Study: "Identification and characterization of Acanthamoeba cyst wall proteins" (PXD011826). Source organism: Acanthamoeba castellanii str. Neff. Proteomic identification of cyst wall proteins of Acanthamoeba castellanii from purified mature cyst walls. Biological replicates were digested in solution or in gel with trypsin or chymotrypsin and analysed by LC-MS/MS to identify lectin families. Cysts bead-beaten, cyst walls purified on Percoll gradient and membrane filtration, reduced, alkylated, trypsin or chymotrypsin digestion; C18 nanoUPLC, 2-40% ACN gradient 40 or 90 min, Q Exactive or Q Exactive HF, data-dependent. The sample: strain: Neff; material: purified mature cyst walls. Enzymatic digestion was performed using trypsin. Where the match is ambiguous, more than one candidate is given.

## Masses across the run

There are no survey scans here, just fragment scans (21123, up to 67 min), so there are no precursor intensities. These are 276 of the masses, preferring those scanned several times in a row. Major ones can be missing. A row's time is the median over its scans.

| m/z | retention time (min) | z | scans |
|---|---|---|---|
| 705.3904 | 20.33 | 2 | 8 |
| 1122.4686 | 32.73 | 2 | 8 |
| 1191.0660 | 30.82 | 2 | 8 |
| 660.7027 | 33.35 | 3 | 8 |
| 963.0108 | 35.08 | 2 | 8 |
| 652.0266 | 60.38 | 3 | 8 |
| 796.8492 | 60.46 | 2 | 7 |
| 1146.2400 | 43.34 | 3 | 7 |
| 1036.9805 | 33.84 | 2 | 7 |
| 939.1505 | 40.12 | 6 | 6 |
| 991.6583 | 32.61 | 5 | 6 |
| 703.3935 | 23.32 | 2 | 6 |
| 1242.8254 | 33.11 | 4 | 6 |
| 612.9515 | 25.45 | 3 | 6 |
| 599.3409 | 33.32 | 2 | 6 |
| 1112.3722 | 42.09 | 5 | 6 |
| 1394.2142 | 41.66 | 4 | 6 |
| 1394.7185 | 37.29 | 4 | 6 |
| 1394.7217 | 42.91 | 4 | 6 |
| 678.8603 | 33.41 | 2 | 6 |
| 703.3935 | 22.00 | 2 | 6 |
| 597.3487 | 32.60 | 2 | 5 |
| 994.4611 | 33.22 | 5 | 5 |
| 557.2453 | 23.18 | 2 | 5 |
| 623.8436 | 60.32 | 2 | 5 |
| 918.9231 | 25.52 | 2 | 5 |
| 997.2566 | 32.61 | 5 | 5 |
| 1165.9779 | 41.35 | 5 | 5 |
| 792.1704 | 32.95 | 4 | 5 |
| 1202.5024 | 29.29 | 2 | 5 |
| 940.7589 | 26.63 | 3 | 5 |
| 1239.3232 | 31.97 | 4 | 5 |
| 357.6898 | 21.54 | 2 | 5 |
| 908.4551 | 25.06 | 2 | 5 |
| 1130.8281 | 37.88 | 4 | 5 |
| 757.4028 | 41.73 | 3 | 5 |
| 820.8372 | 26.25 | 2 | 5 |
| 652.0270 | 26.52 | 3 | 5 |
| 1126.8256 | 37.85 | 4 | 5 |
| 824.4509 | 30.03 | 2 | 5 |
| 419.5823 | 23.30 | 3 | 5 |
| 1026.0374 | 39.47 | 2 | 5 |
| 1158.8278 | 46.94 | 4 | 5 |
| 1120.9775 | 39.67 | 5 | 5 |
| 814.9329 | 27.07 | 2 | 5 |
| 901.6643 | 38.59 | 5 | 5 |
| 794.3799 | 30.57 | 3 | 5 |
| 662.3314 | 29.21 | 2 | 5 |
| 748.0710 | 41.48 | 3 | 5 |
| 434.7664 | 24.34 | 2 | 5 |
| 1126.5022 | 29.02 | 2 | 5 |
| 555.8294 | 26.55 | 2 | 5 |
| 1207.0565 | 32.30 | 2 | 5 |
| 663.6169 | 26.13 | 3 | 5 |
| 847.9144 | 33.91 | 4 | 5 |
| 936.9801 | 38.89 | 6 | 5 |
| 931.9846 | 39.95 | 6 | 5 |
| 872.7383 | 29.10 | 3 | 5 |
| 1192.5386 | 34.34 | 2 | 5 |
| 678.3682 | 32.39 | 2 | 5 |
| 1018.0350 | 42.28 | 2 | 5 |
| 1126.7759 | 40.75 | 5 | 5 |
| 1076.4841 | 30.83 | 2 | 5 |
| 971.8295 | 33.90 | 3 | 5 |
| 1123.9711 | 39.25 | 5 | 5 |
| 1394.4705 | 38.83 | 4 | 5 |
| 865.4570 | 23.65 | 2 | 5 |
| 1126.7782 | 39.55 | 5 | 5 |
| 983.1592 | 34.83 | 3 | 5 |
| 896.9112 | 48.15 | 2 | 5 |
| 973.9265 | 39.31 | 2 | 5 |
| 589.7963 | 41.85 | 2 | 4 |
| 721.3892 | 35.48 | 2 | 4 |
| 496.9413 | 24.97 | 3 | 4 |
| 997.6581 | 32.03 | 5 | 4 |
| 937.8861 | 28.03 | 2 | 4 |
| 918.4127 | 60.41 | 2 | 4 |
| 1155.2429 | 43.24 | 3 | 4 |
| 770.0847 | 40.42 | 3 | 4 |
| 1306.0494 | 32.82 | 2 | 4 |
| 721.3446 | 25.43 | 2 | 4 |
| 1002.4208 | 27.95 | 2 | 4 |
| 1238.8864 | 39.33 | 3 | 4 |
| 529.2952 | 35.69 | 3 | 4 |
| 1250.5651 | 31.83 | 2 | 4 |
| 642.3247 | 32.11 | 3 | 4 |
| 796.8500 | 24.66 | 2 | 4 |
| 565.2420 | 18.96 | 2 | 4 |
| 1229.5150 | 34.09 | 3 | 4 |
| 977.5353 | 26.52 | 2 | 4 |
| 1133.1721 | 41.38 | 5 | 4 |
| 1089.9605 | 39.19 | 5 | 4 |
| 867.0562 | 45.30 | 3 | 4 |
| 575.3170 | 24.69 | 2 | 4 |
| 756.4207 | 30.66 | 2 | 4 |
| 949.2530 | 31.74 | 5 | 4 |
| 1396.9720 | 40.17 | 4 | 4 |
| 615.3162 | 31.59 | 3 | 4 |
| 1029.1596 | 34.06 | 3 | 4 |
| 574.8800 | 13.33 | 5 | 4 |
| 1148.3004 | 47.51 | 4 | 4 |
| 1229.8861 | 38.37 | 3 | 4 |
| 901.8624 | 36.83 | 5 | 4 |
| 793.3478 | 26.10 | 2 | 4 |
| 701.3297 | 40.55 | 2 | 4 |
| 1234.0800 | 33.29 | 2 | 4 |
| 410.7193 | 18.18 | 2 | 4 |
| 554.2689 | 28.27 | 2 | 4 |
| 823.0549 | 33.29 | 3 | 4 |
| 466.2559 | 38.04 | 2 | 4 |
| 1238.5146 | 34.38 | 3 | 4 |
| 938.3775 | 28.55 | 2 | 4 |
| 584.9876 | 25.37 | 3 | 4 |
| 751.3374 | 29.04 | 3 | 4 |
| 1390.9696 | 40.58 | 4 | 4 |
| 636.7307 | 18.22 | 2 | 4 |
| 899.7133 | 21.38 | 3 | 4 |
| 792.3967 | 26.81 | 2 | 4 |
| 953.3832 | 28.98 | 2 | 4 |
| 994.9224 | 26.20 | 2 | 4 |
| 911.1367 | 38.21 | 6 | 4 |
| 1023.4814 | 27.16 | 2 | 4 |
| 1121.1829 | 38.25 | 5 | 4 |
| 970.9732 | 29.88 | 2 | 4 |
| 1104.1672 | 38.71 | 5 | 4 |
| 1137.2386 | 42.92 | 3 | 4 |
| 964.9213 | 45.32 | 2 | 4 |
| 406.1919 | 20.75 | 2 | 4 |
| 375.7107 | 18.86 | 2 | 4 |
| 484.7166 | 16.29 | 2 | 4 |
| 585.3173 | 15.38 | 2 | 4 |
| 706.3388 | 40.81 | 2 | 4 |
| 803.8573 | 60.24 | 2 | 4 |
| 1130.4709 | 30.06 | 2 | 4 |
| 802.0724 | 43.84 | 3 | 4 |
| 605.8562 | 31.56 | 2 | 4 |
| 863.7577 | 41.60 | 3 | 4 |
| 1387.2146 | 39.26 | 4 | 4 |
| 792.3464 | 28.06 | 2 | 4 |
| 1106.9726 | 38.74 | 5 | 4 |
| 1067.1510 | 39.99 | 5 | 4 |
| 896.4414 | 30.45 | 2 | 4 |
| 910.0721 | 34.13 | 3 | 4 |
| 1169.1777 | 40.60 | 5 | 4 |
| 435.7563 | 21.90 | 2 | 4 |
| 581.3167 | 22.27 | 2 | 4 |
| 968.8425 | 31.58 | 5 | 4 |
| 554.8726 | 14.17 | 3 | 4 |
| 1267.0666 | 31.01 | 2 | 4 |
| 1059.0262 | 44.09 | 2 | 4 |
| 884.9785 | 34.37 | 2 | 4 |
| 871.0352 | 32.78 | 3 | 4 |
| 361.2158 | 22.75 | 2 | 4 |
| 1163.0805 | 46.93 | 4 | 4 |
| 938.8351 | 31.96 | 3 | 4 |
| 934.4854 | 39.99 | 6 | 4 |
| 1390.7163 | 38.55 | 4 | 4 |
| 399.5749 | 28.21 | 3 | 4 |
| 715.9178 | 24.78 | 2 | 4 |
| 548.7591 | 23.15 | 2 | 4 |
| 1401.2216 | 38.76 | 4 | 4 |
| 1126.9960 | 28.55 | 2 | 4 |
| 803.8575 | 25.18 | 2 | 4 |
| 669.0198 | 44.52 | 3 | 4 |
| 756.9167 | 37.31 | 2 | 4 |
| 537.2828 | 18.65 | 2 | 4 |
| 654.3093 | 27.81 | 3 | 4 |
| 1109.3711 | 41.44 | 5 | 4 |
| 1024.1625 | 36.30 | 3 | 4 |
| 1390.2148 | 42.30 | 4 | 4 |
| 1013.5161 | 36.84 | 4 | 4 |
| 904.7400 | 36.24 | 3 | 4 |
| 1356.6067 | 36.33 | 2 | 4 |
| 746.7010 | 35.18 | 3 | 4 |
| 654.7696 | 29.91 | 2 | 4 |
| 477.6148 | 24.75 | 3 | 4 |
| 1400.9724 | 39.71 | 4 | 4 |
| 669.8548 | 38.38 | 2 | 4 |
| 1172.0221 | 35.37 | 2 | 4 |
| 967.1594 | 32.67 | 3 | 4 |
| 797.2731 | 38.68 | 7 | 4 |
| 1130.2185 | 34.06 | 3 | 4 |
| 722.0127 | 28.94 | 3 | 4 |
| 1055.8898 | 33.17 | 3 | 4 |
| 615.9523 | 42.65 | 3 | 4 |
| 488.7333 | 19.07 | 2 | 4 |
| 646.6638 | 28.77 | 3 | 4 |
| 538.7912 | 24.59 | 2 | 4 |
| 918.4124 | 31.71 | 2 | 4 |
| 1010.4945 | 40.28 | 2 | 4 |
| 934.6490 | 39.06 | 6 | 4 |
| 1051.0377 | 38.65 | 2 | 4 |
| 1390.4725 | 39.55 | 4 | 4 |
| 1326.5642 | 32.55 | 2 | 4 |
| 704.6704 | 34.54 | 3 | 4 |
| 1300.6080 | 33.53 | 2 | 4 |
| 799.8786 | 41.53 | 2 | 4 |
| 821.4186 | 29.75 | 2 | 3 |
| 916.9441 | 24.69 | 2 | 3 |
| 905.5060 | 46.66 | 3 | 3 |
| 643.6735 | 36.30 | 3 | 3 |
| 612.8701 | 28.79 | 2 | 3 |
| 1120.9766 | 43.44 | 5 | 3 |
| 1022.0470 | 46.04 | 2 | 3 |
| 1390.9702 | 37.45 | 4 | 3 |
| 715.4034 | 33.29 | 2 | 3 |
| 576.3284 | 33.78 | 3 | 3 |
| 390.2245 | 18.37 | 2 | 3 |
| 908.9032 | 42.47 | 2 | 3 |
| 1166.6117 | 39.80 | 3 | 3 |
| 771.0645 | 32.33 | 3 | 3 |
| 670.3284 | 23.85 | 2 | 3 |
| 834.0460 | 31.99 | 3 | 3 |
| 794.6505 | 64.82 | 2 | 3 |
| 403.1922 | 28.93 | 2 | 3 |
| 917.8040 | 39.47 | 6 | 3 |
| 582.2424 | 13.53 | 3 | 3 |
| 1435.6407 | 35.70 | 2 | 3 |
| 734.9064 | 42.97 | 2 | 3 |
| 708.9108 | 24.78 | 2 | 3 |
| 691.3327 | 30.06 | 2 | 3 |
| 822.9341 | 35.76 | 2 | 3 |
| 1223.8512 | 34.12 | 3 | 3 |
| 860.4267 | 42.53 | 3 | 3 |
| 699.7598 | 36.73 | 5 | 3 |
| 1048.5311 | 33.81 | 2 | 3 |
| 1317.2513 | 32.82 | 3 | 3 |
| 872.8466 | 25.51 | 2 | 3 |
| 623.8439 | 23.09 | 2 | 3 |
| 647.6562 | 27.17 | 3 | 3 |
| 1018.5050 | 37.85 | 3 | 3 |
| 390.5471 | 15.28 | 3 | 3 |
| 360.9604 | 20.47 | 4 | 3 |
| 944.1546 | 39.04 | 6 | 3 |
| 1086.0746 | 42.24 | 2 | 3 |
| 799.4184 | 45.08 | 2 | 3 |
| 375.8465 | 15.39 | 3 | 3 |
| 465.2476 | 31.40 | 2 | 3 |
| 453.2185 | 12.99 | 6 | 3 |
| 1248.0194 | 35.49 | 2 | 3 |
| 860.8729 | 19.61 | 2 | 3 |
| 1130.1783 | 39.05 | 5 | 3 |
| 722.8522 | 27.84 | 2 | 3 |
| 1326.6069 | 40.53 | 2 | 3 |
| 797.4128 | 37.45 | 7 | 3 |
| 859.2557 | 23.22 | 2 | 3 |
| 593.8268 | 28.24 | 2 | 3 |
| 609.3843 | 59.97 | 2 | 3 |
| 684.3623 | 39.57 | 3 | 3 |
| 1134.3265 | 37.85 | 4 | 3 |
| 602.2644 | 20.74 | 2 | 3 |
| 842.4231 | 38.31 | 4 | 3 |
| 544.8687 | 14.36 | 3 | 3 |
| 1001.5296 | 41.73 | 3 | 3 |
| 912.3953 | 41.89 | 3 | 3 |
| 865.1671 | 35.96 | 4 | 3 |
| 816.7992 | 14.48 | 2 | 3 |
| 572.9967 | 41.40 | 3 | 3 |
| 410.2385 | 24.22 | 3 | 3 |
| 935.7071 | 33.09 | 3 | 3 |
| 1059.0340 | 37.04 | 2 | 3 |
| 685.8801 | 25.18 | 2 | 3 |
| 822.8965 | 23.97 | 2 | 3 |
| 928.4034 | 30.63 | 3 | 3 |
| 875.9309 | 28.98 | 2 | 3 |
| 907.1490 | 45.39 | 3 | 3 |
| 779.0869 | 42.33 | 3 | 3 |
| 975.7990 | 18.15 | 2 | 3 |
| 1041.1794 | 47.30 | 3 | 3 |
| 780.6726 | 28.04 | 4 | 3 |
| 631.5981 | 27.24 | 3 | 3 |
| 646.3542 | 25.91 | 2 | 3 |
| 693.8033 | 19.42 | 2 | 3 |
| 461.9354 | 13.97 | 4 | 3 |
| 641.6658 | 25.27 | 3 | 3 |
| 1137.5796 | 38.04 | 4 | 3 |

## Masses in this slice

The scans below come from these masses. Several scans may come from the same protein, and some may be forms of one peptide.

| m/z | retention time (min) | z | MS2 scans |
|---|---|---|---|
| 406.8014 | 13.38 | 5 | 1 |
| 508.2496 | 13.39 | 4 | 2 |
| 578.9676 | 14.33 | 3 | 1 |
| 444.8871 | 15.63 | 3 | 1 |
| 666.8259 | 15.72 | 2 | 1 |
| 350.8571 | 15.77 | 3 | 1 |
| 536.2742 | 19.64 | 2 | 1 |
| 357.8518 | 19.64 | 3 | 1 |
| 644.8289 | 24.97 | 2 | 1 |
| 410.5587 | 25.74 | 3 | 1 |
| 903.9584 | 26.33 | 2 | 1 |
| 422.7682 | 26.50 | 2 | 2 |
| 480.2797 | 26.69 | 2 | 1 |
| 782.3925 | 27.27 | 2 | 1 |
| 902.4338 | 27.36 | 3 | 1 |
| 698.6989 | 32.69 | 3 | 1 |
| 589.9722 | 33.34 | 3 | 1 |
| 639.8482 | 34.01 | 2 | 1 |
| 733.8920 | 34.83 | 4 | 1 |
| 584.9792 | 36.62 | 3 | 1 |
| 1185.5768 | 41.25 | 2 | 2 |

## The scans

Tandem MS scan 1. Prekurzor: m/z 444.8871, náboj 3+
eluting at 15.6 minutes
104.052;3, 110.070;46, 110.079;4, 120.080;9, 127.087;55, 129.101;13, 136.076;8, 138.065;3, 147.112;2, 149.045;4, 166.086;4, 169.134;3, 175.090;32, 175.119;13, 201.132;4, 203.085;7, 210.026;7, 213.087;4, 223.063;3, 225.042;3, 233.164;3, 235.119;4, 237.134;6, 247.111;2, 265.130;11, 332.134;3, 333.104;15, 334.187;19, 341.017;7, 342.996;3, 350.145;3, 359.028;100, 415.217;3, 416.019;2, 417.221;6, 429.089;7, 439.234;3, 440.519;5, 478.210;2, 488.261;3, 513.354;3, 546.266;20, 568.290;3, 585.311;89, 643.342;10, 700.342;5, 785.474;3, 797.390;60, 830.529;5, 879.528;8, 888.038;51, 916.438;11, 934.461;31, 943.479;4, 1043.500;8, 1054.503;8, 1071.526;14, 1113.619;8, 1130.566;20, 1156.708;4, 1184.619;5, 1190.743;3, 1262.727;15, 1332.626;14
Fragment ions: 175.119 -> y(1)+ +R, 417.221 -> y(3)+ +QN, 488.261 -> y(4)+ +A, 585.311 -> y(5)+ +P, 700.342 -> y(6)+ +D, 797.390 -> y(7)+ +P, 934.461 -> y(8)+ +H, 1130.566 -> y(10)+ +PV, 203.085 -> b(2)+ +AM, 916.438 -> b(9)+, 568.290 -> y(5)-NH3+, 175.090 -> a(2)+, 334.187 -> internal PVH, 350.145 -> internal HPD, 546.266 -> internal PVHPD, 104.052 -> Imm-M, 110.070 -> Imm-H
Plausible peptides:
* AMPVHPDPAQNR - very strong, 99%
Source protein: glutamine--tRNA ligase (ACA1_396190, L8HDJ2)

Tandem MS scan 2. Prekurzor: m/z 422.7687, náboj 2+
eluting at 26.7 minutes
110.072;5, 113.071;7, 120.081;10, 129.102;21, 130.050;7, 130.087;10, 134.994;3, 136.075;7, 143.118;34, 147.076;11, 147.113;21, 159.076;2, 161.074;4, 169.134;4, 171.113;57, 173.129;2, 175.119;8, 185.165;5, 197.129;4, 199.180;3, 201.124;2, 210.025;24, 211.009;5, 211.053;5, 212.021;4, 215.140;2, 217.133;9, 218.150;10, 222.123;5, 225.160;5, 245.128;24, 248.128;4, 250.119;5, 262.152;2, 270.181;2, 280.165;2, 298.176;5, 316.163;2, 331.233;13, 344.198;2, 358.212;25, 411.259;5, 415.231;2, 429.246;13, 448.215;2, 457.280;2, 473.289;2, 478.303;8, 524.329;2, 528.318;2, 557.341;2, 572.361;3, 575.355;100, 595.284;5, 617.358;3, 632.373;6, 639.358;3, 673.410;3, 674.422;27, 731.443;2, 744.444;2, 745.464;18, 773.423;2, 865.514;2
Fragment ions: 147.113 -> y(1)+ +K, 218.150 -> y(2)+ +A, 331.233 -> y(3)+ +I, 478.303 -> y(4)+ +F, 575.355 -> y(5)+ +P, 674.422 -> y(6)+ +V, 745.464 -> y(7)+ +A, 171.113 -> b(2)+ +VA, 270.181 -> b(3)+ +V, 129.102 -> y(1)-H2O+, 130.087 -> y(1)-NH3+, 201.124 -> y(2)-NH3+, 143.118 -> a(2)+, 169.134 -> internal VP-CO, 197.129 -> internal VP, 217.133 -> internal PF-CO, 245.128 -> internal PF, 344.198 -> internal VPF, 358.212 -> internal PFI, 415.231 -> internal AVPF, 429.246 -> internal PFIA, 457.280 -> internal VPFI, 120.081 -> Imm-F
Plausible peptides:
* VAVPFIAK - very strong, 99%
Source protein: PCI domain containing protein (ACA1_288500, L8HHU6)

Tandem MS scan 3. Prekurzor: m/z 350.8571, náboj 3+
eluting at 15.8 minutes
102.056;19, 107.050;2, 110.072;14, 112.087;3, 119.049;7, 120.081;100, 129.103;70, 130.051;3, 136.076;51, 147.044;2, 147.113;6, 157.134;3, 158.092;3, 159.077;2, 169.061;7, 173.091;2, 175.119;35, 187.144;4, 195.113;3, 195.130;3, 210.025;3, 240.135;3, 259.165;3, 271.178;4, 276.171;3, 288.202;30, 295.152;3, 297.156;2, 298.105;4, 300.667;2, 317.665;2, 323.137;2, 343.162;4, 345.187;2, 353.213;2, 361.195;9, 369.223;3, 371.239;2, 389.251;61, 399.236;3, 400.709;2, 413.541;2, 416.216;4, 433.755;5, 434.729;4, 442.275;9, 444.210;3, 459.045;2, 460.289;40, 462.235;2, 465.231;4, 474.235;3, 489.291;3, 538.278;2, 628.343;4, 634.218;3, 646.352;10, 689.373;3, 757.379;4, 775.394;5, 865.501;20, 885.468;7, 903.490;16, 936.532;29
Fragment ions: 175.119 -> y(1)+ +R, 288.202 -> y(2)+ +L, 389.251 -> y(3)+ +T, 195.130 -> y(3)++, 460.289 -> y(4)+ +A, 646.352 -> y(6)+ +GE, 775.394 -> y(7)+ +E, 903.490 -> y(8)+ +K, 276.171 -> b(2)+ +FK, 462.235 -> b(4)+ +EG, 158.092 -> y(1)-NH3+, 271.178 -> y(2)-NH3+, 371.239 -> y(3)-H2O+, 442.275 -> y(4)-H2O+, 628.343 -> y(6)-H2O+, 757.379 -> y(7)-H2O+, 173.091 -> internal AT, 444.210 -> internal KEGE, 102.056 -> Imm-E, 112.087 -> Imm-R-NH3, 120.081 -> Imm-F
Plausible peptides:
* FKEGEATLR - very strong, 99%
Source protein: glutamine--tRNA ligase (ACA1_396190, L8HDJ2)

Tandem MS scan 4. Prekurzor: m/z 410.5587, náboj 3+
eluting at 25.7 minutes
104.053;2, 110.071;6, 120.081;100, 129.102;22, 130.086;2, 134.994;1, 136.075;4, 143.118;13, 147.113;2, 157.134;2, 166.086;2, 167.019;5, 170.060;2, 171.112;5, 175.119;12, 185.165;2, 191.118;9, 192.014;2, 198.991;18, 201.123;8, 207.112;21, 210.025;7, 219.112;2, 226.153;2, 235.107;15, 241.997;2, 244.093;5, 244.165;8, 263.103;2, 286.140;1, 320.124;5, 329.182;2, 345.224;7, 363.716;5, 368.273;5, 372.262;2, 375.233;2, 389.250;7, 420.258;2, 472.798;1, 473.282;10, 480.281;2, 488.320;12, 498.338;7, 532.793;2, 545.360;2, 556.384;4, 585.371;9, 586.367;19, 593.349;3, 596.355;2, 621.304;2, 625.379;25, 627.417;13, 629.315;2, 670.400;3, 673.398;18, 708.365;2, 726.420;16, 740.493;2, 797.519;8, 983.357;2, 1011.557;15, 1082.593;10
Fragment ions: 175.119 -> y(1)+ +R, 389.250 -> y(3)+ +LT, 488.320 -> y(4)+ +V, 625.379 -> y(5)+ +H, 726.420 -> y(6)+ +T, 363.716 -> y(6)++, 420.258 -> y(7)++ +L, 1011.557 -> y(9)+ +GD, 1082.593 -> y(10)+ +A, 219.112 -> b(2)+ +FA, 532.793 -> y(10)-H2O++, 191.118 -> a(2)+, 244.093 -> internal AGD, 286.140 -> internal GDL, 110.071 -> Imm-H, 120.081 -> Imm-F
Plausible peptides:
* FAGDLTHVLTR - very strong, 99%
Source protein: Sec23/Sec24 trunk domain containing protein (ACA1_151110, L8GZW6)

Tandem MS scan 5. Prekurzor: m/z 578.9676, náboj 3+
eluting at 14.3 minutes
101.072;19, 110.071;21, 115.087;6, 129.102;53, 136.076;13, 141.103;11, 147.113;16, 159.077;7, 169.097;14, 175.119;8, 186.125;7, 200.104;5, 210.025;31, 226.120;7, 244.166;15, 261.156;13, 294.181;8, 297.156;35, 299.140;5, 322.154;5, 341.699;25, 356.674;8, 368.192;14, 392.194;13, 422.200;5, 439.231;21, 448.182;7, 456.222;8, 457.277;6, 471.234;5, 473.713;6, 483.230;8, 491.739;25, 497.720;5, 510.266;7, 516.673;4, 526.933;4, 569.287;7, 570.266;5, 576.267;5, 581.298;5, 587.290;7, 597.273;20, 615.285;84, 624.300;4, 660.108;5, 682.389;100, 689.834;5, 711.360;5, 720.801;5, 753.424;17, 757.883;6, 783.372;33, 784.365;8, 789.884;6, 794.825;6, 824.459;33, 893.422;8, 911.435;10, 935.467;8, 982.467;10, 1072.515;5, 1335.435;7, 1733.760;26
Fragment ions: 147.113 -> y(1)+ +K, 244.166 -> y(2)+ +P, 457.277 -> y(5)+ +AAA, 682.389 -> y(7)+ +PQ, 341.699 -> y(7)++, 753.424 -> y(8)+ +A, 824.459 -> y(9)+ +A, 789.884 -> y(17)++, 526.933 -> y(17)+++, 471.234 -> b(4)+, 615.285 -> b(6)+ +GS, 356.674 -> b(7)++ +P, 783.372 -> b(8)+ +A, 392.194 -> b(8)++, 911.435 -> b(9)+ +Q, 456.222 -> b(9)++, 982.467 -> b(10)+ +A, 491.739 -> b(10)++, 129.102 -> y(1)-H2O+, 597.273 -> b(6)-H2O+, 299.140 -> b(6)-H2O++, 893.422 -> b(9)-H2O+, 483.230 -> b(10)-NH3++, 587.290 -> a(6)+, 141.103 -> internal PA-CO, 169.097 -> internal PA, 200.104 -> internal AQ, 226.120 -> internal PQ, 297.156 -> internal PAQ, 368.192 -> internal PAQA, 439.231 -> internal PAQAA, 101.072 -> Imm-Q
Plausible peptides:
* REGQGSPAQAAPQAAAPK - very strong, 99%
Source protein: Hyaluronan / mrna binding family protein (ACA1_114580, L8H3M3)

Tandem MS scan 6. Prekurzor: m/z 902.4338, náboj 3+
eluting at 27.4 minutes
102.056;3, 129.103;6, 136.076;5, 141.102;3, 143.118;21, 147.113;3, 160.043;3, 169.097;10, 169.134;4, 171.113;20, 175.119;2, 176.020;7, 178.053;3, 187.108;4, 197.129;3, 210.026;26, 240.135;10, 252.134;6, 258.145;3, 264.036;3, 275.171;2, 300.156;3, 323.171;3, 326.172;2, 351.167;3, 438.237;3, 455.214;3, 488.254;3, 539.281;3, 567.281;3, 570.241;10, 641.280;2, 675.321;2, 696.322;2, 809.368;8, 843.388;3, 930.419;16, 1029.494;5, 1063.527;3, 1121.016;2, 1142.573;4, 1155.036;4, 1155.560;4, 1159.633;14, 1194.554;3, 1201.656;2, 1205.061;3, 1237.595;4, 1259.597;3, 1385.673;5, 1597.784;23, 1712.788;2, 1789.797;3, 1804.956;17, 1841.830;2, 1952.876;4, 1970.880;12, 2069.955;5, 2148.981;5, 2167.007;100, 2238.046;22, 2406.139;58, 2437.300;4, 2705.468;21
Fragment ions: 147.113 -> y(1)+ +K, 275.171 -> y(2)+ +Q, 438.237 -> y(3)+ +Y, 567.281 -> y(4)+ +E, 696.322 -> y(5)+ +E, 843.388 -> y(6)+ +F, 930.419 -> y(7)+ +S, 1029.494 -> y(8)+ +V, 1142.573 -> y(9)+ +L, 1597.784 -> y(13)+, 1712.788 -> y(14)+ +D, 1841.830 -> y(15)+ +E, 1970.880 -> y(16)+ +E, 2069.955 -> y(17)+ +V, 2167.007 -> y(18)+ +P, 2238.046 -> y(19)+ +A, 1155.036 -> y(20)++ +A, 2406.139 -> y(21)+ +P, 171.113 -> b(2)+ +AV, 300.156 -> b(3)+ +E, 539.281 -> b(6)+ +PAA, 129.103 -> y(1)-H2O+, 258.145 -> y(2)-NH3+, 1952.876 -> y(16)-H2O+, 2148.981 -> y(18)-H2O+, 1194.554 -> y(21)-H2O++, 1259.597 -> y(22)-NH3++, 143.118 -> a(2)+, 141.102 -> internal PA-CO, 169.097 -> internal PA, 169.134 -> internal PV-CO, 187.108 -> internal VS, 197.129 -> internal PV, 240.135 -> internal PAA, 326.172 -> internal VEP, 455.214 -> internal PVEE, 570.241 -> internal PVEED, 102.056 -> Imm-E, 136.076 -> Imm-Y
Plausible peptides:
* AVEPAAPVEEDPDDKLVSFEEYQK - very strong, 99%
Source protein: Hyaluronan / mrna binding family protein (ACA1_114580, L8H3M3)

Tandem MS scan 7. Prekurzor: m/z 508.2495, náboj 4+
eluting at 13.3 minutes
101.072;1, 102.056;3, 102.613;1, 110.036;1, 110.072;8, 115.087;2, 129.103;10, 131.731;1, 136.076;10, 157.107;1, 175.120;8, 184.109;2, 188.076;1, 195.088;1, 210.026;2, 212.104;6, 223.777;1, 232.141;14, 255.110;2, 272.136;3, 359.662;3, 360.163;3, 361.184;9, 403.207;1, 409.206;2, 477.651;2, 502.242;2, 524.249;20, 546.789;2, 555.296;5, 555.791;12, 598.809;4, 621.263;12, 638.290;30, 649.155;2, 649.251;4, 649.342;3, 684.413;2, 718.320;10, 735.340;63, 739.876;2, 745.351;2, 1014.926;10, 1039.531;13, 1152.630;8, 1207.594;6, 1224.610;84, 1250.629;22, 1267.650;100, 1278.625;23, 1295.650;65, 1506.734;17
Fragment ions: 175.120 -> y(1)+ +R, 232.141 -> y(2)+ +G, 361.184 -> y(3)+ +E, 524.249 -> y(4)+ +Y, 638.290 -> y(5)+ +N, 735.340 -> y(6)+ +P, 272.136 -> b(2)+ +DR, 1039.531 -> b(9)+, 555.791 -> b(10)++ +A, 1224.610 -> b(11)+ +N, 1295.650 -> b(12)+ +A, 1506.734 -> b(14)+ +PN, 157.107 -> y(1)-H2O+, 621.263 -> y(5)-NH3+, 718.320 -> y(6)-NH3+, 359.662 -> y(6)-NH3++, 255.110 -> b(2)-NH3+, 1207.594 -> b(11)-NH3+, 1278.625 -> b(12)-NH3+, 1267.650 -> a(12)+, 184.109 -> internal PN-CO, 212.104 -> internal PN, 102.056 -> Imm-E, 136.076 -> Imm-Y
Plausible peptides:
* DRPVKDRGDANAPNYEGR - very strong, 99%
Source protein: Hyaluronan / mrna binding family protein (ACA1_114580, L8H3M3)

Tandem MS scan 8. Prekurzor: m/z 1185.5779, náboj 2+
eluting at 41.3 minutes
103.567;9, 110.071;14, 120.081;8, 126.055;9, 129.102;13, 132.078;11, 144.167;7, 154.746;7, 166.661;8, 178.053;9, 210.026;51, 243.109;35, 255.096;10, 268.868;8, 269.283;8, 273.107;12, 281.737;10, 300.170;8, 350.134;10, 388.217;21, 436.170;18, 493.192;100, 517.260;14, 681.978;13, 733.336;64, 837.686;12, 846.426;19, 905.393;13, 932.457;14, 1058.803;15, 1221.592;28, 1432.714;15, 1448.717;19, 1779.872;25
Fragment ions: 388.217 -> y(4)+, 517.260 -> y(5)+ +E, 733.336 -> y(7)+ +SE, 846.426 -> y(8)+ +L, 1221.592 -> y(11)+ +FDL, 1448.717 -> y(13)+ +NL, 273.107 -> b(2)+ +[Acetyl]-TE, 436.170 -> b(3)+ +Y, 493.192 -> b(4)+ +G, 129.102 -> y(1)-H2O+, 255.096 -> b(2)-H2O+, 905.393 -> b(8)-NH3+, 350.134 -> internal EYG, 120.081 -> Imm-F
Plausible peptides:
* [Acetyl]-TEYGVQTTNLFDLLSEEGPSK - strong, 90%
Source protein: Hyaluronan / mrna binding family protein (ACA1_114580, L8H3M3)

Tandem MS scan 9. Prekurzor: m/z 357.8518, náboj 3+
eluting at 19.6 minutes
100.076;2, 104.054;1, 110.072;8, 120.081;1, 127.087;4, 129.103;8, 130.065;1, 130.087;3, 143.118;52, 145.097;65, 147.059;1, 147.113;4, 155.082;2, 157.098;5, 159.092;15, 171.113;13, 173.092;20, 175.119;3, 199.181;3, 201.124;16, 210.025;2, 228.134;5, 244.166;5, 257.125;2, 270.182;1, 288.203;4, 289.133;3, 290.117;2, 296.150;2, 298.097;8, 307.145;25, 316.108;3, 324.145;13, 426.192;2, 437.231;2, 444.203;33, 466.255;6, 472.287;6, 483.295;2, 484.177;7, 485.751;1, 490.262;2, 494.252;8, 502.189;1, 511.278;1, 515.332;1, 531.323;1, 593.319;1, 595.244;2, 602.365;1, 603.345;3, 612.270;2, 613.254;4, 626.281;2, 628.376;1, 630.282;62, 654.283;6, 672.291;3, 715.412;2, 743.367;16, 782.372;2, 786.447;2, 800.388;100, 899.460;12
Fragment ions: 147.113 -> y(1)+ +K, 307.145 -> y(2)+ +C[Carbamidomethyl], 444.203 -> y(3)+ +H, 630.282 -> y(4)+ +W, 743.367 -> y(5)+ +I, 800.388 -> y(6)+ +G, 899.460 -> y(7)+ +V, 485.751 -> y(8)++ +A, 173.092 -> b(2)+ +TA, 129.103 -> y(1)-H2O+, 130.087 -> y(1)-NH3+, 289.133 -> y(2)-H2O+, 290.117 -> y(2)-NH3+, 426.192 -> y(3)-H2O+, 612.270 -> y(4)-H2O+, 613.254 -> y(4)-NH3+, 155.082 -> b(2)-H2O+, 145.097 -> a(2)+, 244.166 -> a(3)+, 143.118 -> internal AV-CO, 157.098 -> internal VG, 171.113 -> internal AV, 228.134 -> internal AVG, 270.182 -> internal VGI, 296.150 -> internal WH-CO, 298.097 -> internal HC[Carbamidomethyl], 324.145 -> internal WH, 437.231 -> internal IWH, 484.177 -> internal WHC[Carbamidomethyl], 494.252 -> internal GIWH, 110.072 -> Imm-H, 159.092 -> Imm-W
Plausible peptides:
* TAVGIWHC[Carbamidomethyl]K - very strong, 99%
Source protein: Ribosomal L37ae protein family (ACA1_068680, L8HCL2)

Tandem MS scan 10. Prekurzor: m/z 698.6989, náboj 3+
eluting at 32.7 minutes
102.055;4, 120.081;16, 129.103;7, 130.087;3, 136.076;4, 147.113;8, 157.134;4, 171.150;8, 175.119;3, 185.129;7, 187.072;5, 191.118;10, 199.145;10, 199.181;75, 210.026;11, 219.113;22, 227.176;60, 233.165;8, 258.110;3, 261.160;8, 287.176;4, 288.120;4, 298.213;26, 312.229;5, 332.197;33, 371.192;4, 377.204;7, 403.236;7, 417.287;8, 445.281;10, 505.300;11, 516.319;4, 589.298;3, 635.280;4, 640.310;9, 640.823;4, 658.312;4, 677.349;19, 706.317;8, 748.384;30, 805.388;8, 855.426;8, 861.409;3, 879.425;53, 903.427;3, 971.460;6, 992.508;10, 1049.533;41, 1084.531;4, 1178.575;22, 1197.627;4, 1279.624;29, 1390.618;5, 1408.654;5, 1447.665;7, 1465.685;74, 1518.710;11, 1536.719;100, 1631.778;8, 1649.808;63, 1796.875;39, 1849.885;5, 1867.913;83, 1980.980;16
Fragment ions: nothing assigned
Plausible peptides: no reliable match

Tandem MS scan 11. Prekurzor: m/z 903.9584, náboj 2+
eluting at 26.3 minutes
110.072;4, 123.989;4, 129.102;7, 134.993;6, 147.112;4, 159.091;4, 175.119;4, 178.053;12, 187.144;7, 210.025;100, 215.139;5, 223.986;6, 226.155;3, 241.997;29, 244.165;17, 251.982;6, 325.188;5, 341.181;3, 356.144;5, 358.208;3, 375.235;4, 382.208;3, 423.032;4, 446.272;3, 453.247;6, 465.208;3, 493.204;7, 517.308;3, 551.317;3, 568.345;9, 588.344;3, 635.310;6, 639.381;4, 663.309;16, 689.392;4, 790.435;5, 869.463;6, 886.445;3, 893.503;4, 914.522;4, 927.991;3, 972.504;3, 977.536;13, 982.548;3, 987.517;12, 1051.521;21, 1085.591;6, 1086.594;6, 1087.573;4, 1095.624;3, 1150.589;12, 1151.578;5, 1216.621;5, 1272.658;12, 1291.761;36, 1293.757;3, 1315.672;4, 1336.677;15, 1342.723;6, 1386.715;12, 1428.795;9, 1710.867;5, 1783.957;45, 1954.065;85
Fragment ions: 175.119 -> y(1)+ +R, 375.235 -> y(3)+ +TV, 446.272 -> y(4)+ +A, 517.308 -> y(5)+ +A, 588.344 -> y(6)+ +A, 689.392 -> y(7)+ +T, 790.435 -> y(8)+ +T, 1051.521 -> y(10)+ +M[Oxidation]N, 1150.589 -> y(11)+ +V, 1336.677 -> y(12)+ +W, 215.139 -> b(2)+ +TL, 358.208 -> y(3)-NH3+, 987.517 -> y(10)-CH4SO+, 1086.594 -> y(11)-CH4SO+, 325.188 -> b(4)-H2O+, 382.208 -> b(5)-H2O+, 453.247 -> b(6)-H2O+, 187.144 -> a(2)+, 159.091 -> Imm-W
Plausible peptides:
* TLAGGAWVM[Oxidation]NTTAAATVR - very strong, 99%
Source protein: Ribosomal L37ae protein family (ACA1_068680, L8HCL2)

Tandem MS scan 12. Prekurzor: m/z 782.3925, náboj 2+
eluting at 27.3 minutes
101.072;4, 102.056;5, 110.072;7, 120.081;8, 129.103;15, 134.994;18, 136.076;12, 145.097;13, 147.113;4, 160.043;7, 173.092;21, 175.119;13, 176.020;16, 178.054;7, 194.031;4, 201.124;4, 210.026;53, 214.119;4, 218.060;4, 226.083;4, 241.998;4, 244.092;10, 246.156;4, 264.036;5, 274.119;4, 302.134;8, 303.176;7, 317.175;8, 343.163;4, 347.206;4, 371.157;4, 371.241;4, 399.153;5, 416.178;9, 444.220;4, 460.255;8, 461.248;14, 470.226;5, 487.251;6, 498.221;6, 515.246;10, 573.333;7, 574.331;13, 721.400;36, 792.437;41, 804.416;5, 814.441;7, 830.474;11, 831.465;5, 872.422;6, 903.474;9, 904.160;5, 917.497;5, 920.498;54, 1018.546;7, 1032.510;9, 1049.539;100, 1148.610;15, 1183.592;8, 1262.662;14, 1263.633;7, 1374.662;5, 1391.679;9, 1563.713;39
Fragment ions: 175.119 -> y(1)+ +R, 246.156 -> y(2)+ +A, 347.206 -> y(3)+ +T, 461.248 -> y(4)+ +N, 574.331 -> y(5)+ +I, 721.400 -> y(6)+ +F, 792.437 -> y(7)+ +A, 920.498 -> y(8)+ +Q, 1049.539 -> y(9)+ +E, 1148.610 -> y(10)+ +V, 1262.662 -> y(11)+ +N, 173.092 -> b(2)+ +TA, 302.134 -> b(3)+ +E, 416.178 -> b(4)+ +N, 515.246 -> b(5)+ +V, 444.220 -> y(4)-NH3+, 903.474 -> y(8)-NH3+, 1032.510 -> y(9)-NH3+, 1374.662 -> y(12)-NH3+, 399.153 -> b(4)-NH3+, 498.221 -> b(5)-NH3+, 145.097 -> a(2)+, 487.251 -> a(5)+, 214.119 -> internal NV, 226.083 -> internal EN-H2O, 244.092 -> internal EN, 343.163 -> internal ENV, 460.255 -> internal QAFI, 101.072 -> Imm-Q, 102.056 -> Imm-E, 120.081 -> Imm-F
Plausible peptides:
* TAENVEQAFINTAR - very strong, 99%
Source protein: Ras-related protein Rab-2A, putative (ACA1_164790, L8GSP6)

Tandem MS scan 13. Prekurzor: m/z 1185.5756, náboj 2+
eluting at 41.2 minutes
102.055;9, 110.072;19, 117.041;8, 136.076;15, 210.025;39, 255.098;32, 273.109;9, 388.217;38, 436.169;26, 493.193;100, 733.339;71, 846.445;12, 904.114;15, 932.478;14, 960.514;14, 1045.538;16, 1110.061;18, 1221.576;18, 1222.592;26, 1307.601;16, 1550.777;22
Same precursor as scan 8 and at about the same time. The peaks in common include that scan's b(2)+, b(3)+, b(4)+, y(4)+, y(7)+ and y(11)+.
Fragment ions: 388.217 -> y(4)+, 733.339 -> y(7)+ +SEE, 1221.576 -> y(11)+, 273.109 -> b(2)+ +[Acetyl]-TE, 436.169 -> b(3)+ +Y, 493.193 -> b(4)+ +G, 255.098 -> b(2)-H2O+, 102.055 -> Imm-E, 136.076 -> Imm-Y
Plausible peptides:
* [Acetyl]-TEYGVQTTNLFDLLSEEGPSK - strong, 90%
Source protein: Hyaluronan / mrna binding family protein (ACA1_114580, L8H3M3)

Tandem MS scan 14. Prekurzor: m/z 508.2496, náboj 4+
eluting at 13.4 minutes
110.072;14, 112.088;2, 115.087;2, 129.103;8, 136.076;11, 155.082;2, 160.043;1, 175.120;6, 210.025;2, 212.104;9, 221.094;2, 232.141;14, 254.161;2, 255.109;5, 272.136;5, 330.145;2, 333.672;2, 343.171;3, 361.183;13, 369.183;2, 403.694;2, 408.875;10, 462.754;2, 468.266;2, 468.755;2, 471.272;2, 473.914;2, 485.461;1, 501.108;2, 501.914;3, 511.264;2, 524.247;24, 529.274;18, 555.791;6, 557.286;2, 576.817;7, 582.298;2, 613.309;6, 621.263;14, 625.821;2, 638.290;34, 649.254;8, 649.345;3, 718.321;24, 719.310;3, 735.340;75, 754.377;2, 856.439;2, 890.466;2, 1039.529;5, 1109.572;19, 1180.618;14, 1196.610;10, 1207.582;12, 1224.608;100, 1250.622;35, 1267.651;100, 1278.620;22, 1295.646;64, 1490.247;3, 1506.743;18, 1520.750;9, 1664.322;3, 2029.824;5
The same precursor as scan 7 and at about the same time. Shared peaks include that scan's b(12)+, b(14)+, y(1)+, y(2)+, y(3)+, y(4)+, y(5)+ and y(6)+.
Fragment ions: 175.120 -> y(1)+ +R, 232.141 -> y(2)+ +G, 361.183 -> y(3)+ +E, 524.247 -> y(4)+ +Y, 638.290 -> y(5)+ +N, 735.340 -> y(6)+ +P, 403.694 -> y(7)++ +A, 272.136 -> b(2)+ +DR, 462.754 -> b(8)++, 1039.529 -> b(9)+ +D, 555.791 -> b(10)++ +A, 1224.608 -> b(11)+ +N, 408.875 -> b(11)+++, 1295.646 -> b(12)+ +A, 1506.743 -> b(14)+ +PN, 343.171 -> y(3)-H2O+, 621.263 -> y(5)-NH3+, 718.321 -> y(6)-NH3+, 255.109 -> b(2)-NH3+, 511.264 -> b(9)-H2O++, 1207.582 -> b(11)-NH3+, 1278.620 -> b(12)-NH3+, 1196.610 -> a(11)+, 1267.651 -> a(12)+, 212.104 -> internal PN, 254.161 -> internal RP, 112.088 -> Imm-R-NH3, 136.076 -> Imm-Y
Plausible peptides:
* DRPVKDRGDANAPNYEGR - very strong, 99%
Source protein: Hyaluronan / mrna binding family protein (ACA1_114580, L8H3M3)

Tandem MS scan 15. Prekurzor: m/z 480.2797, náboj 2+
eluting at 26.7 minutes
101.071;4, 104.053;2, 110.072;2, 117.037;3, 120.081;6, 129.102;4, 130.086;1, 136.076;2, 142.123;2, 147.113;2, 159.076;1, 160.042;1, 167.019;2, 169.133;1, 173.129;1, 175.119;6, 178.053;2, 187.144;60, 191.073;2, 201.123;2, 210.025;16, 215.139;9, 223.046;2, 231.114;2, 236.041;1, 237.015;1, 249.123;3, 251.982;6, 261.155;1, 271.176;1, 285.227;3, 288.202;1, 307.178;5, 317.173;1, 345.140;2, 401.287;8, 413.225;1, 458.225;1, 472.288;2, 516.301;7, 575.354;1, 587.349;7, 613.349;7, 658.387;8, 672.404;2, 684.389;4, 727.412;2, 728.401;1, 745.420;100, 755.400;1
Fragment ions: 175.119 -> y(1)+ +R, 288.202 -> y(2)+ +L, 401.287 -> y(3)+ +I, 587.349 -> y(5)+ +AD, 658.387 -> y(6)+ +A, 745.420 -> y(7)+ +S, 215.139 -> b(2)+ +TI, 271.176 -> y(2)-NH3+, 727.412 -> y(7)-H2O+, 187.144 -> a(2)+, 159.076 -> internal SA, 173.129 -> internal IS-CO, 201.123 -> internal IS, 345.140 -> internal SAAD
Plausible peptides:
* TISAADILR - very strong, 99%
Source protein: Hyaluronan / mrna binding family protein (ACA1_114580, L8H3M3)

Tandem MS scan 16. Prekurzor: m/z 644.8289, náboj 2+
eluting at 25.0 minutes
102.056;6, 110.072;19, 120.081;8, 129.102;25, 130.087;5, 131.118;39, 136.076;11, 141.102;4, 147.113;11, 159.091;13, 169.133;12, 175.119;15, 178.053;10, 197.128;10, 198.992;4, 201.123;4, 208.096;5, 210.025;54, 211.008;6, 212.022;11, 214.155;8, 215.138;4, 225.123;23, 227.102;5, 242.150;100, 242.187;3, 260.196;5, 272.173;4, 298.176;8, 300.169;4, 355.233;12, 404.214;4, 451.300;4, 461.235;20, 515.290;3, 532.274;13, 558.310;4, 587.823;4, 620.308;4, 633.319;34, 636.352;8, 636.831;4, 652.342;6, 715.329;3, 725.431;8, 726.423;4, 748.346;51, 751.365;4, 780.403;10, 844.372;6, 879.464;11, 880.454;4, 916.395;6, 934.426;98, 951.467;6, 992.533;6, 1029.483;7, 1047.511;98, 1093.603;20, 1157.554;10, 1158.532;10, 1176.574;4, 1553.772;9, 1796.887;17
Fragment ions: 147.113 -> y(1)+ +K, 404.214 -> y(3)+ +QE, 461.235 -> y(4)+ +G, 532.274 -> y(5)+ +A, 633.319 -> y(6)+ +T, 748.346 -> y(7)+ +D, 934.426 -> y(8)+ +W, 1047.511 -> y(9)+ +I, 242.150 -> b(2)+ +LQ, 355.233 -> b(3)+ +I, 129.102 -> y(1)-H2O+, 130.087 -> y(1)-NH3+, 1157.554 -> y(10)-H2O+, 1158.532 -> y(10)-NH3+, 225.123 -> b(2)-NH3+, 214.155 -> a(2)+, 272.173 -> internal IW-CO, 300.169 -> internal IW, 102.056 -> Imm-E, 159.091 -> Imm-W
Plausible peptides:
* LQIWDTAGQEK - very strong, 99%
Source protein: Ras-related protein Rab-2A, putative (ACA1_164790, L8GSP6)

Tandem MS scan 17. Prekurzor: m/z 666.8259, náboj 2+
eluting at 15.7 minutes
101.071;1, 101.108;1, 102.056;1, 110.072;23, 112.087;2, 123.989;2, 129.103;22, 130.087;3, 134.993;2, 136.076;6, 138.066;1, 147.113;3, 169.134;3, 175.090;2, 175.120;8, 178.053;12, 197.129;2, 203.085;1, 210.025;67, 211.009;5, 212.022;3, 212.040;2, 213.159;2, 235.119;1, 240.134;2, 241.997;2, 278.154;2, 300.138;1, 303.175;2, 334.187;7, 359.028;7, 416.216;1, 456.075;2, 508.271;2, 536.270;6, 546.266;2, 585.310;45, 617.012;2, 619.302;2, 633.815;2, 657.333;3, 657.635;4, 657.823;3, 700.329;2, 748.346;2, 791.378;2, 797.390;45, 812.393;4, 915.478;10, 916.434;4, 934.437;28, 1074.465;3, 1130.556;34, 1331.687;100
The same neutral mass as scan 1, at another charge and at about the same time. The peaks in common include scan 1's b(2)+, b(9)+, y(1)+, y(5)+, y(6)+, y(7)+ and y(10)+.
Fragment ions: 175.120 -> y(1)+ +R, 585.310 -> y(5)+, 700.329 -> y(6)+ +D, 797.390 -> y(7)+ +P, 934.437 -> y(8)+ +H, 1130.556 -> y(10)+ +PV, 203.085 -> b(2)+ +AM, 300.138 -> b(3)+ +P, 536.270 -> b(5)+ +VH, 748.346 -> b(7)+ +PD, 916.434 -> b(9)+ +PA, 175.090 -> a(2)+, 508.271 -> a(5)+, 657.823 -> p-H2O++, 169.134 -> internal PV-CO, 197.129 -> internal PV, 235.119 -> internal HP, 334.187 -> internal PVH, 546.266 -> internal PVHPD, 101.071 -> Imm-Q, 110.072 -> Imm-H, 112.087 -> Imm-R-NH3
Plausible peptides:
* AMPVHPDPAQNR - very strong, 99%
Source protein: glutamine--tRNA ligase (ACA1_396190, L8HDJ2)

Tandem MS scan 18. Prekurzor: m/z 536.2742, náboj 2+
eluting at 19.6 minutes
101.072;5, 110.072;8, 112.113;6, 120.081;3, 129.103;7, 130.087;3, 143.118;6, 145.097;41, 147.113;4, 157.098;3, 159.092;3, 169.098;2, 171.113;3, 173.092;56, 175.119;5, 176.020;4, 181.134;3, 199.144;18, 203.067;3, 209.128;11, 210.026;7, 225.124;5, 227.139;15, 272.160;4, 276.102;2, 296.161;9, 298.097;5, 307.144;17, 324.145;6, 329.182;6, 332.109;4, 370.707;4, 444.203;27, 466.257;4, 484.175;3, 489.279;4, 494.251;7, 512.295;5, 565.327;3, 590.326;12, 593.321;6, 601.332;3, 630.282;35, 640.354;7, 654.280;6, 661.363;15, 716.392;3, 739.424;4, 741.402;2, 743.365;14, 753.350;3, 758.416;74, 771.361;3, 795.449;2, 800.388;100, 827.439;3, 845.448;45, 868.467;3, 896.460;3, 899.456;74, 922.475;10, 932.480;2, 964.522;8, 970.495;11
The same neutral mass as scan 9, at another charge and at about the same time. Shared peaks include scan 9's b(2)+, y(1)+, y(2)+, y(3)+, y(4)+, y(5)+, y(6)+ and y(7)+.
Fragment ions: 147.113 -> y(1)+ +K, 307.144 -> y(2)+ +C[Carbamidomethyl], 444.203 -> y(3)+ +H, 630.282 -> y(4)+ +W, 743.365 -> y(5)+ +I, 800.388 -> y(6)+ +G, 899.456 -> y(7)+ +V, 970.495 -> y(8)+ +A, 173.092 -> b(2)+ +TA, 272.160 -> b(3)+ +V, 329.182 -> b(4)+ +G, 129.103 -> y(1)-H2O+, 130.087 -> y(1)-NH3+, 145.097 -> a(2)+, 143.118 -> internal AV-CO, 157.098 -> internal VG, 171.113 -> internal AV, 298.097 -> internal HC[Carbamidomethyl], 324.145 -> internal WH, 484.175 -> internal WHC[Carbamidomethyl], 494.251 -> internal GIWH, 110.072 -> Imm-H, 159.092 -> Imm-W
Plausible peptides:
* TAVGIWHC[Carbamidomethyl]K - very strong, 99%
Source protein: Ribosomal L37ae protein family (ACA1_068680, L8HCL2)

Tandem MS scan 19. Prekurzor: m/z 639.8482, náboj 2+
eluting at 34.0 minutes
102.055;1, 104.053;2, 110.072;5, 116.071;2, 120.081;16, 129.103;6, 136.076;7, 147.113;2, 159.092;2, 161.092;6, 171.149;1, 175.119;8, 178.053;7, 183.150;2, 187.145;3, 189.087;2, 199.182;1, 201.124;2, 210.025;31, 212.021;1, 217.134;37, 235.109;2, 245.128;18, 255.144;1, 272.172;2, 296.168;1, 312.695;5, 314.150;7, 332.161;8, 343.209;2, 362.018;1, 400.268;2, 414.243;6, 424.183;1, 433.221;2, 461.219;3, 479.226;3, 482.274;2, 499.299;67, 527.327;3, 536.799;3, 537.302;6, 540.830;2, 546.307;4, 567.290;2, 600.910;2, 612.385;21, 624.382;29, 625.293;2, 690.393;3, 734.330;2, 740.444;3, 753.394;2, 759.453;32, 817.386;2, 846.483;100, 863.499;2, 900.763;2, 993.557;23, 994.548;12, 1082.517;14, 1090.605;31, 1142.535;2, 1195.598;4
Fragment ions: 175.119 -> y(1)+ +R, 499.299 -> y(5)+, 612.385 -> y(6)+ +L, 759.453 -> y(7)+ +F, 846.483 -> y(8)+ +S, 993.557 -> y(9)+ +F, 1090.605 -> y(10)+ +P, 189.087 -> b(2)+ +TS, 482.274 -> y(5)-NH3+, 536.799 -> y(10)-H2O++, 161.092 -> a(2)+, 217.134 -> internal PF-CO, 235.109 -> internal FS, 245.128 -> internal PF, 314.150 -> internal SPF-H2O, 332.161 -> internal SPF, 479.226 -> internal PFSF, 120.081 -> Imm-F
Plausible peptides:
* TSPFSFLPGAVR - very strong, 99%
Source protein: Cyclic nucleotide-binding domain containing protein (ACA1_282710, L8H7K2)
Probable second peptide in the scan: IGQFHGLVDDIVPLAAPR, charge 3, m/z 640.02; its peaks: 272.172 -> y(2)+, 343.209 -> y(3)+, 414.243 -> y(4)+, 527.327 -> y(5)+, 624.382 -> y(6)+

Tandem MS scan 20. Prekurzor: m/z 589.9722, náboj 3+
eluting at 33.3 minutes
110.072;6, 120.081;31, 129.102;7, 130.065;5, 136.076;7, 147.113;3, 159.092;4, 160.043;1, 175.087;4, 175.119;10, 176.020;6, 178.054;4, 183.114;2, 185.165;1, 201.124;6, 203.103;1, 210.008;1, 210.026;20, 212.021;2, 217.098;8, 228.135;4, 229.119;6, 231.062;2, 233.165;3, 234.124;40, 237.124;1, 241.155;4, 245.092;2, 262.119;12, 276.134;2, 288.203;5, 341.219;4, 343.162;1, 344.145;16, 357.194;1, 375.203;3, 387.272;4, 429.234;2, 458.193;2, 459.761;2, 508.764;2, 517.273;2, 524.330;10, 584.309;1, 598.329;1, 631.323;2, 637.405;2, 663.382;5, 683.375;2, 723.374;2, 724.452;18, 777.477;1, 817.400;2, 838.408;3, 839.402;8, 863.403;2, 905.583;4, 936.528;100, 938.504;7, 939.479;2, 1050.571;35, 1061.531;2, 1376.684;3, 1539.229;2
Fragment ions: 175.119 -> y(1)+ +R, 288.203 -> y(2)+ +I, 387.272 -> y(3)+ +V, 524.330 -> y(4)+ +H, 724.452 -> y(6)+ +SL, 936.528 -> y(8)+ +PD, 1050.571 -> y(9)+ +N, 262.119 -> b(2)+ +NF, 375.203 -> b(3)+ +L, 459.761 -> y(8)-H2O++, 517.273 -> y(9)-NH3++, 1376.684 -> y(12)-NH3+, 245.092 -> b(2)-NH3+, 357.194 -> b(3)-H2O+, 234.124 -> a(2)+, 183.114 -> internal SL-H2O, 201.124 -> internal SL, 228.135 -> internal IN, 229.119 -> internal LD, 231.062 -> internal DD, 343.162 -> internal DIN, 344.145 -> internal LDD, 110.072 -> Imm-H, 120.081 -> Imm-F
Plausible peptides:
* NFLDDINPDSLHVIR - very strong, 99%
Source protein: glutamine--tRNA ligase (ACA1_396190, L8HDJ2)

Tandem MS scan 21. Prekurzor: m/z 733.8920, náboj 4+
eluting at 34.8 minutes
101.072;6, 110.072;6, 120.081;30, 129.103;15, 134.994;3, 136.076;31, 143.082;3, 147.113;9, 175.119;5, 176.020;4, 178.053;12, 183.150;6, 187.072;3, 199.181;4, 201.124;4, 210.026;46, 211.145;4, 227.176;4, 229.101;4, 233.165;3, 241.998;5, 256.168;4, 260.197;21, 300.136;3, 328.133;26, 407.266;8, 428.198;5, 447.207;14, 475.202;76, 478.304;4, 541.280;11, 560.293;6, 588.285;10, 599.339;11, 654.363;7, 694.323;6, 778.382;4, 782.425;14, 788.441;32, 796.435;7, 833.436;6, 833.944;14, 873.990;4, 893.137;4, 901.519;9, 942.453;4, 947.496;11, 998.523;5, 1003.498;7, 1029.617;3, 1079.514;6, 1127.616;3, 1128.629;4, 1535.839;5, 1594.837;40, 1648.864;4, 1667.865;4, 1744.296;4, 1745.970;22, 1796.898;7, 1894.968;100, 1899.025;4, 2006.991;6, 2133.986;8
Fragment ions: 175.119 -> y(1)+ +R, 788.441 -> y(7)+, 901.519 -> y(8)+ +I, 1029.617 -> y(9)+ +K, 1594.837 -> y(14)+, 833.436 -> y(15)++ +A, 1796.898 -> y(16)+ +M, 947.496 -> y(17)++ +P, 143.082 -> b(2)+ +AA, 256.168 -> b(3)+ +I, 796.435 -> b(8)+, 1648.864 -> y(15)-NH3+, 942.453 -> b(18)-H2O++, 300.136 -> internal PMA, 428.198 -> internal PLGC[Carbamidomethyl], 541.280 -> internal PLGC[Carbamidomethyl]I, 654.363 -> internal PLGC[Carbamidomethyl]IL, 101.072 -> Imm-Q, 110.072 -> Imm-H, 120.081 -> Imm-F, 833.944 -> y(15)++ iso1
Plausible peptides:
* AAIPLGC[Carbamidomethyl]ILQPMAPSDEHKIPVVNFGR as its M+2 isotope - strong, 90%
Source protein: Sec23/Sec24 trunk domain containing protein (ACA1_151110, L8GZW6)

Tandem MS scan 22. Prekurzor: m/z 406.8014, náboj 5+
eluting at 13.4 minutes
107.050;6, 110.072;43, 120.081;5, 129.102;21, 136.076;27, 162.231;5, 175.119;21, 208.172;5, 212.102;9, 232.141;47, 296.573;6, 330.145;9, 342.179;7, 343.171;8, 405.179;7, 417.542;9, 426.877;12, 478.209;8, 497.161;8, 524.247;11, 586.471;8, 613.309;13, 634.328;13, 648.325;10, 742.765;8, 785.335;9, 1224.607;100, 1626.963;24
The same neutral mass as scan 14, at another charge and at about the same time. Recurring here: that scan's b(11)+, y(1)+, y(2)+ and y(4)+.
Fragment ions: 175.119 -> y(1)+ +R, 232.141 -> y(2)+ +G, 524.247 -> y(4)+ +YE, 1224.607 -> b(11)+, 648.325 -> b(12)++ +A, 343.171 -> y(3)-H2O+, 212.102 -> internal PN, 136.076 -> Imm-Y
Plausible peptides:
* DRPVKDRGDANAPNYEGR - strong, 90%
Source protein: Hyaluronan / mrna binding family protein (ACA1_114580, L8H3M3)

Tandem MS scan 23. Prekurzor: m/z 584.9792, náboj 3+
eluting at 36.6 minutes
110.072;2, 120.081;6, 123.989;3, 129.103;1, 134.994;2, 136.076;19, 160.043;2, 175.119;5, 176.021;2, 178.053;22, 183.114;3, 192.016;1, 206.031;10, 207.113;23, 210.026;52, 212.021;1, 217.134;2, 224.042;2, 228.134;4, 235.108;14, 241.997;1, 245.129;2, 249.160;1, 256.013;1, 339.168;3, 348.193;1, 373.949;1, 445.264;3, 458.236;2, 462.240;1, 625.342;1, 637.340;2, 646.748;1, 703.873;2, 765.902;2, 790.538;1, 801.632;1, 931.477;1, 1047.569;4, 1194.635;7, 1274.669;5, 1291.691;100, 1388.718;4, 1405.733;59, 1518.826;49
Fragment ions: 175.119 -> y(1)+ +R, 445.264 -> y(4)+ +GGR, 1047.569 -> y(9)+, 1194.635 -> y(10)+ +F, 1291.691 -> y(11)+ +P, 1405.733 -> y(12)+ +N, 1518.826 -> y(13)+ +I, 235.108 -> b(2)+ +AY, 348.193 -> b(3)+ +I, 462.240 -> b(4)+ +N, 931.477 -> y(8)-NH3+, 1274.669 -> y(11)-NH3+, 637.340 -> y(11)-H2O++, 1388.718 -> y(12)-NH3+, 207.113 -> a(2)+, 217.134 -> internal PF-CO, 228.134 -> internal IN, 245.129 -> internal PF, 120.081 -> Imm-F, 136.076 -> Imm-Y
Plausible peptides:
* AYINPFVNFLEGGRR - very strong, 99%
Source protein: Sec23/Sec24 trunk domain containing protein (ACA1_151110, L8GZW6)

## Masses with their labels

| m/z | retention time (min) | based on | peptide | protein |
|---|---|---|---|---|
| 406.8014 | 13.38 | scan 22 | DRPVKDRGDANAPNYEGR | Hyaluronan / mrna binding family protein (L8H3M3) |
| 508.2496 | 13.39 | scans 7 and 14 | DRPVKDRGDANAPNYEGR | Hyaluronan / mrna binding family protein (L8H3M3) |
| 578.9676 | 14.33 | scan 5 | REGQGSPAQAAPQAAAPK | Hyaluronan / mrna binding family protein (L8H3M3) |
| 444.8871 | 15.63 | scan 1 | AMPVHPDPAQNR | glutamine--tRNA ligase (L8HDJ2) |
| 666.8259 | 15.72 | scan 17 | AMPVHPDPAQNR | glutamine--tRNA ligase (L8HDJ2) |
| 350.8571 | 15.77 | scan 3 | FKEGEATLR | glutamine--tRNA ligase (L8HDJ2) |
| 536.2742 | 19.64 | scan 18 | TAVGIWHC[Carbamidomethyl]K | Ribosomal L37ae protein family (L8HCL2) |
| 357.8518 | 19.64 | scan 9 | TAVGIWHC[Carbamidomethyl]K | Ribosomal L37ae protein family (L8HCL2) |
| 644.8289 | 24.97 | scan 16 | LQIWDTAGQEK | Ras-related protein Rab-2A, putative (L8GSP6) |
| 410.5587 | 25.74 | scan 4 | FAGDLTHVLTR | Sec23/Sec24 trunk domain containing protein (L8GZW6) |
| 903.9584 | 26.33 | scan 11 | TLAGGAWVM[Oxidation]NTTAAATVR | Ribosomal L37ae protein family (L8HCL2) |
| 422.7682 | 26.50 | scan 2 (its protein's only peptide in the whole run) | VAVPFIAK | PCI domain containing protein (L8HHU6) (rests on one peptide) |
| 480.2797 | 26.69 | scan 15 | TISAADILR | Hyaluronan / mrna binding family protein (L8H3M3) |
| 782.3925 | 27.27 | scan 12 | TAENVEQAFINTAR | Ras-related protein Rab-2A, putative (L8GSP6) |
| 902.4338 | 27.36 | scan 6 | AVEPAAPVEEDPDDKLVSFEEYQK | Hyaluronan / mrna binding family protein (L8H3M3) |
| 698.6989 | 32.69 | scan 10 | unassigned | - |
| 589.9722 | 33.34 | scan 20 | NFLDDINPDSLHVIR | glutamine--tRNA ligase (L8HDJ2) |
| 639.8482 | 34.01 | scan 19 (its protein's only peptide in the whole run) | TSPFSFLPGAVR | Cyclic nucleotide-binding domain containing protein (L8H7K2) (rests on one peptide) |
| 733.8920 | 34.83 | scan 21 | AAIPLGC[Carbamidomethyl]ILQPMAPSDEHKIPVVNFGR as its M+2 isotope | Sec23/Sec24 trunk domain containing protein (L8GZW6) |
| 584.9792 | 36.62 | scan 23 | AYINPFVNFLEGGRR | Sec23/Sec24 trunk domain containing protein (L8GZW6) |
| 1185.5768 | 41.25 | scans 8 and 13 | [Acetyl]-TEYGVQTTNLFDLLSEEGPSK | Hyaluronan / mrna binding family protein (L8H3M3) |

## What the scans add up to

- Scans 1, 3, 17 and 20: 3 peptides of glutamine--tRNA ligase (ACA1_396190, L8HDJ2). These scans cover residues 381-389, 580-591 and 704-718 of its 772 residues.
- Scans 4, 21 and 23: 3 peptides of Sec23/Sec24 trunk domain containing protein (ACA1_151110, L8GZW6). These scans cover residues 307-333, 344-358 and 646-656 of its 1016 residues.
- Scans 5, 6, 7, 8, 13, 14, 15 and 22: 5 peptides of Hyaluronan / mrna binding family protein (ACA1_114580, L8H3M3). These scans cover residues 2-22, 170-187, 272-295, 373-381 and 433-450 of its 472 residues.
- Scans 9, 11 and 18: 2 peptides of Ribosomal L37ae protein family (ACA1_068680, L8HCL2). These scans cover residues 50-58 and 63-80 of its 92 residues.
- Scans 12 and 16: 2 peptides of Ras-related protein Rab-2A, putative (ACA1_164790, L8GSP6). These scans cover residues 73-83 and 168-181 of its 200 residues.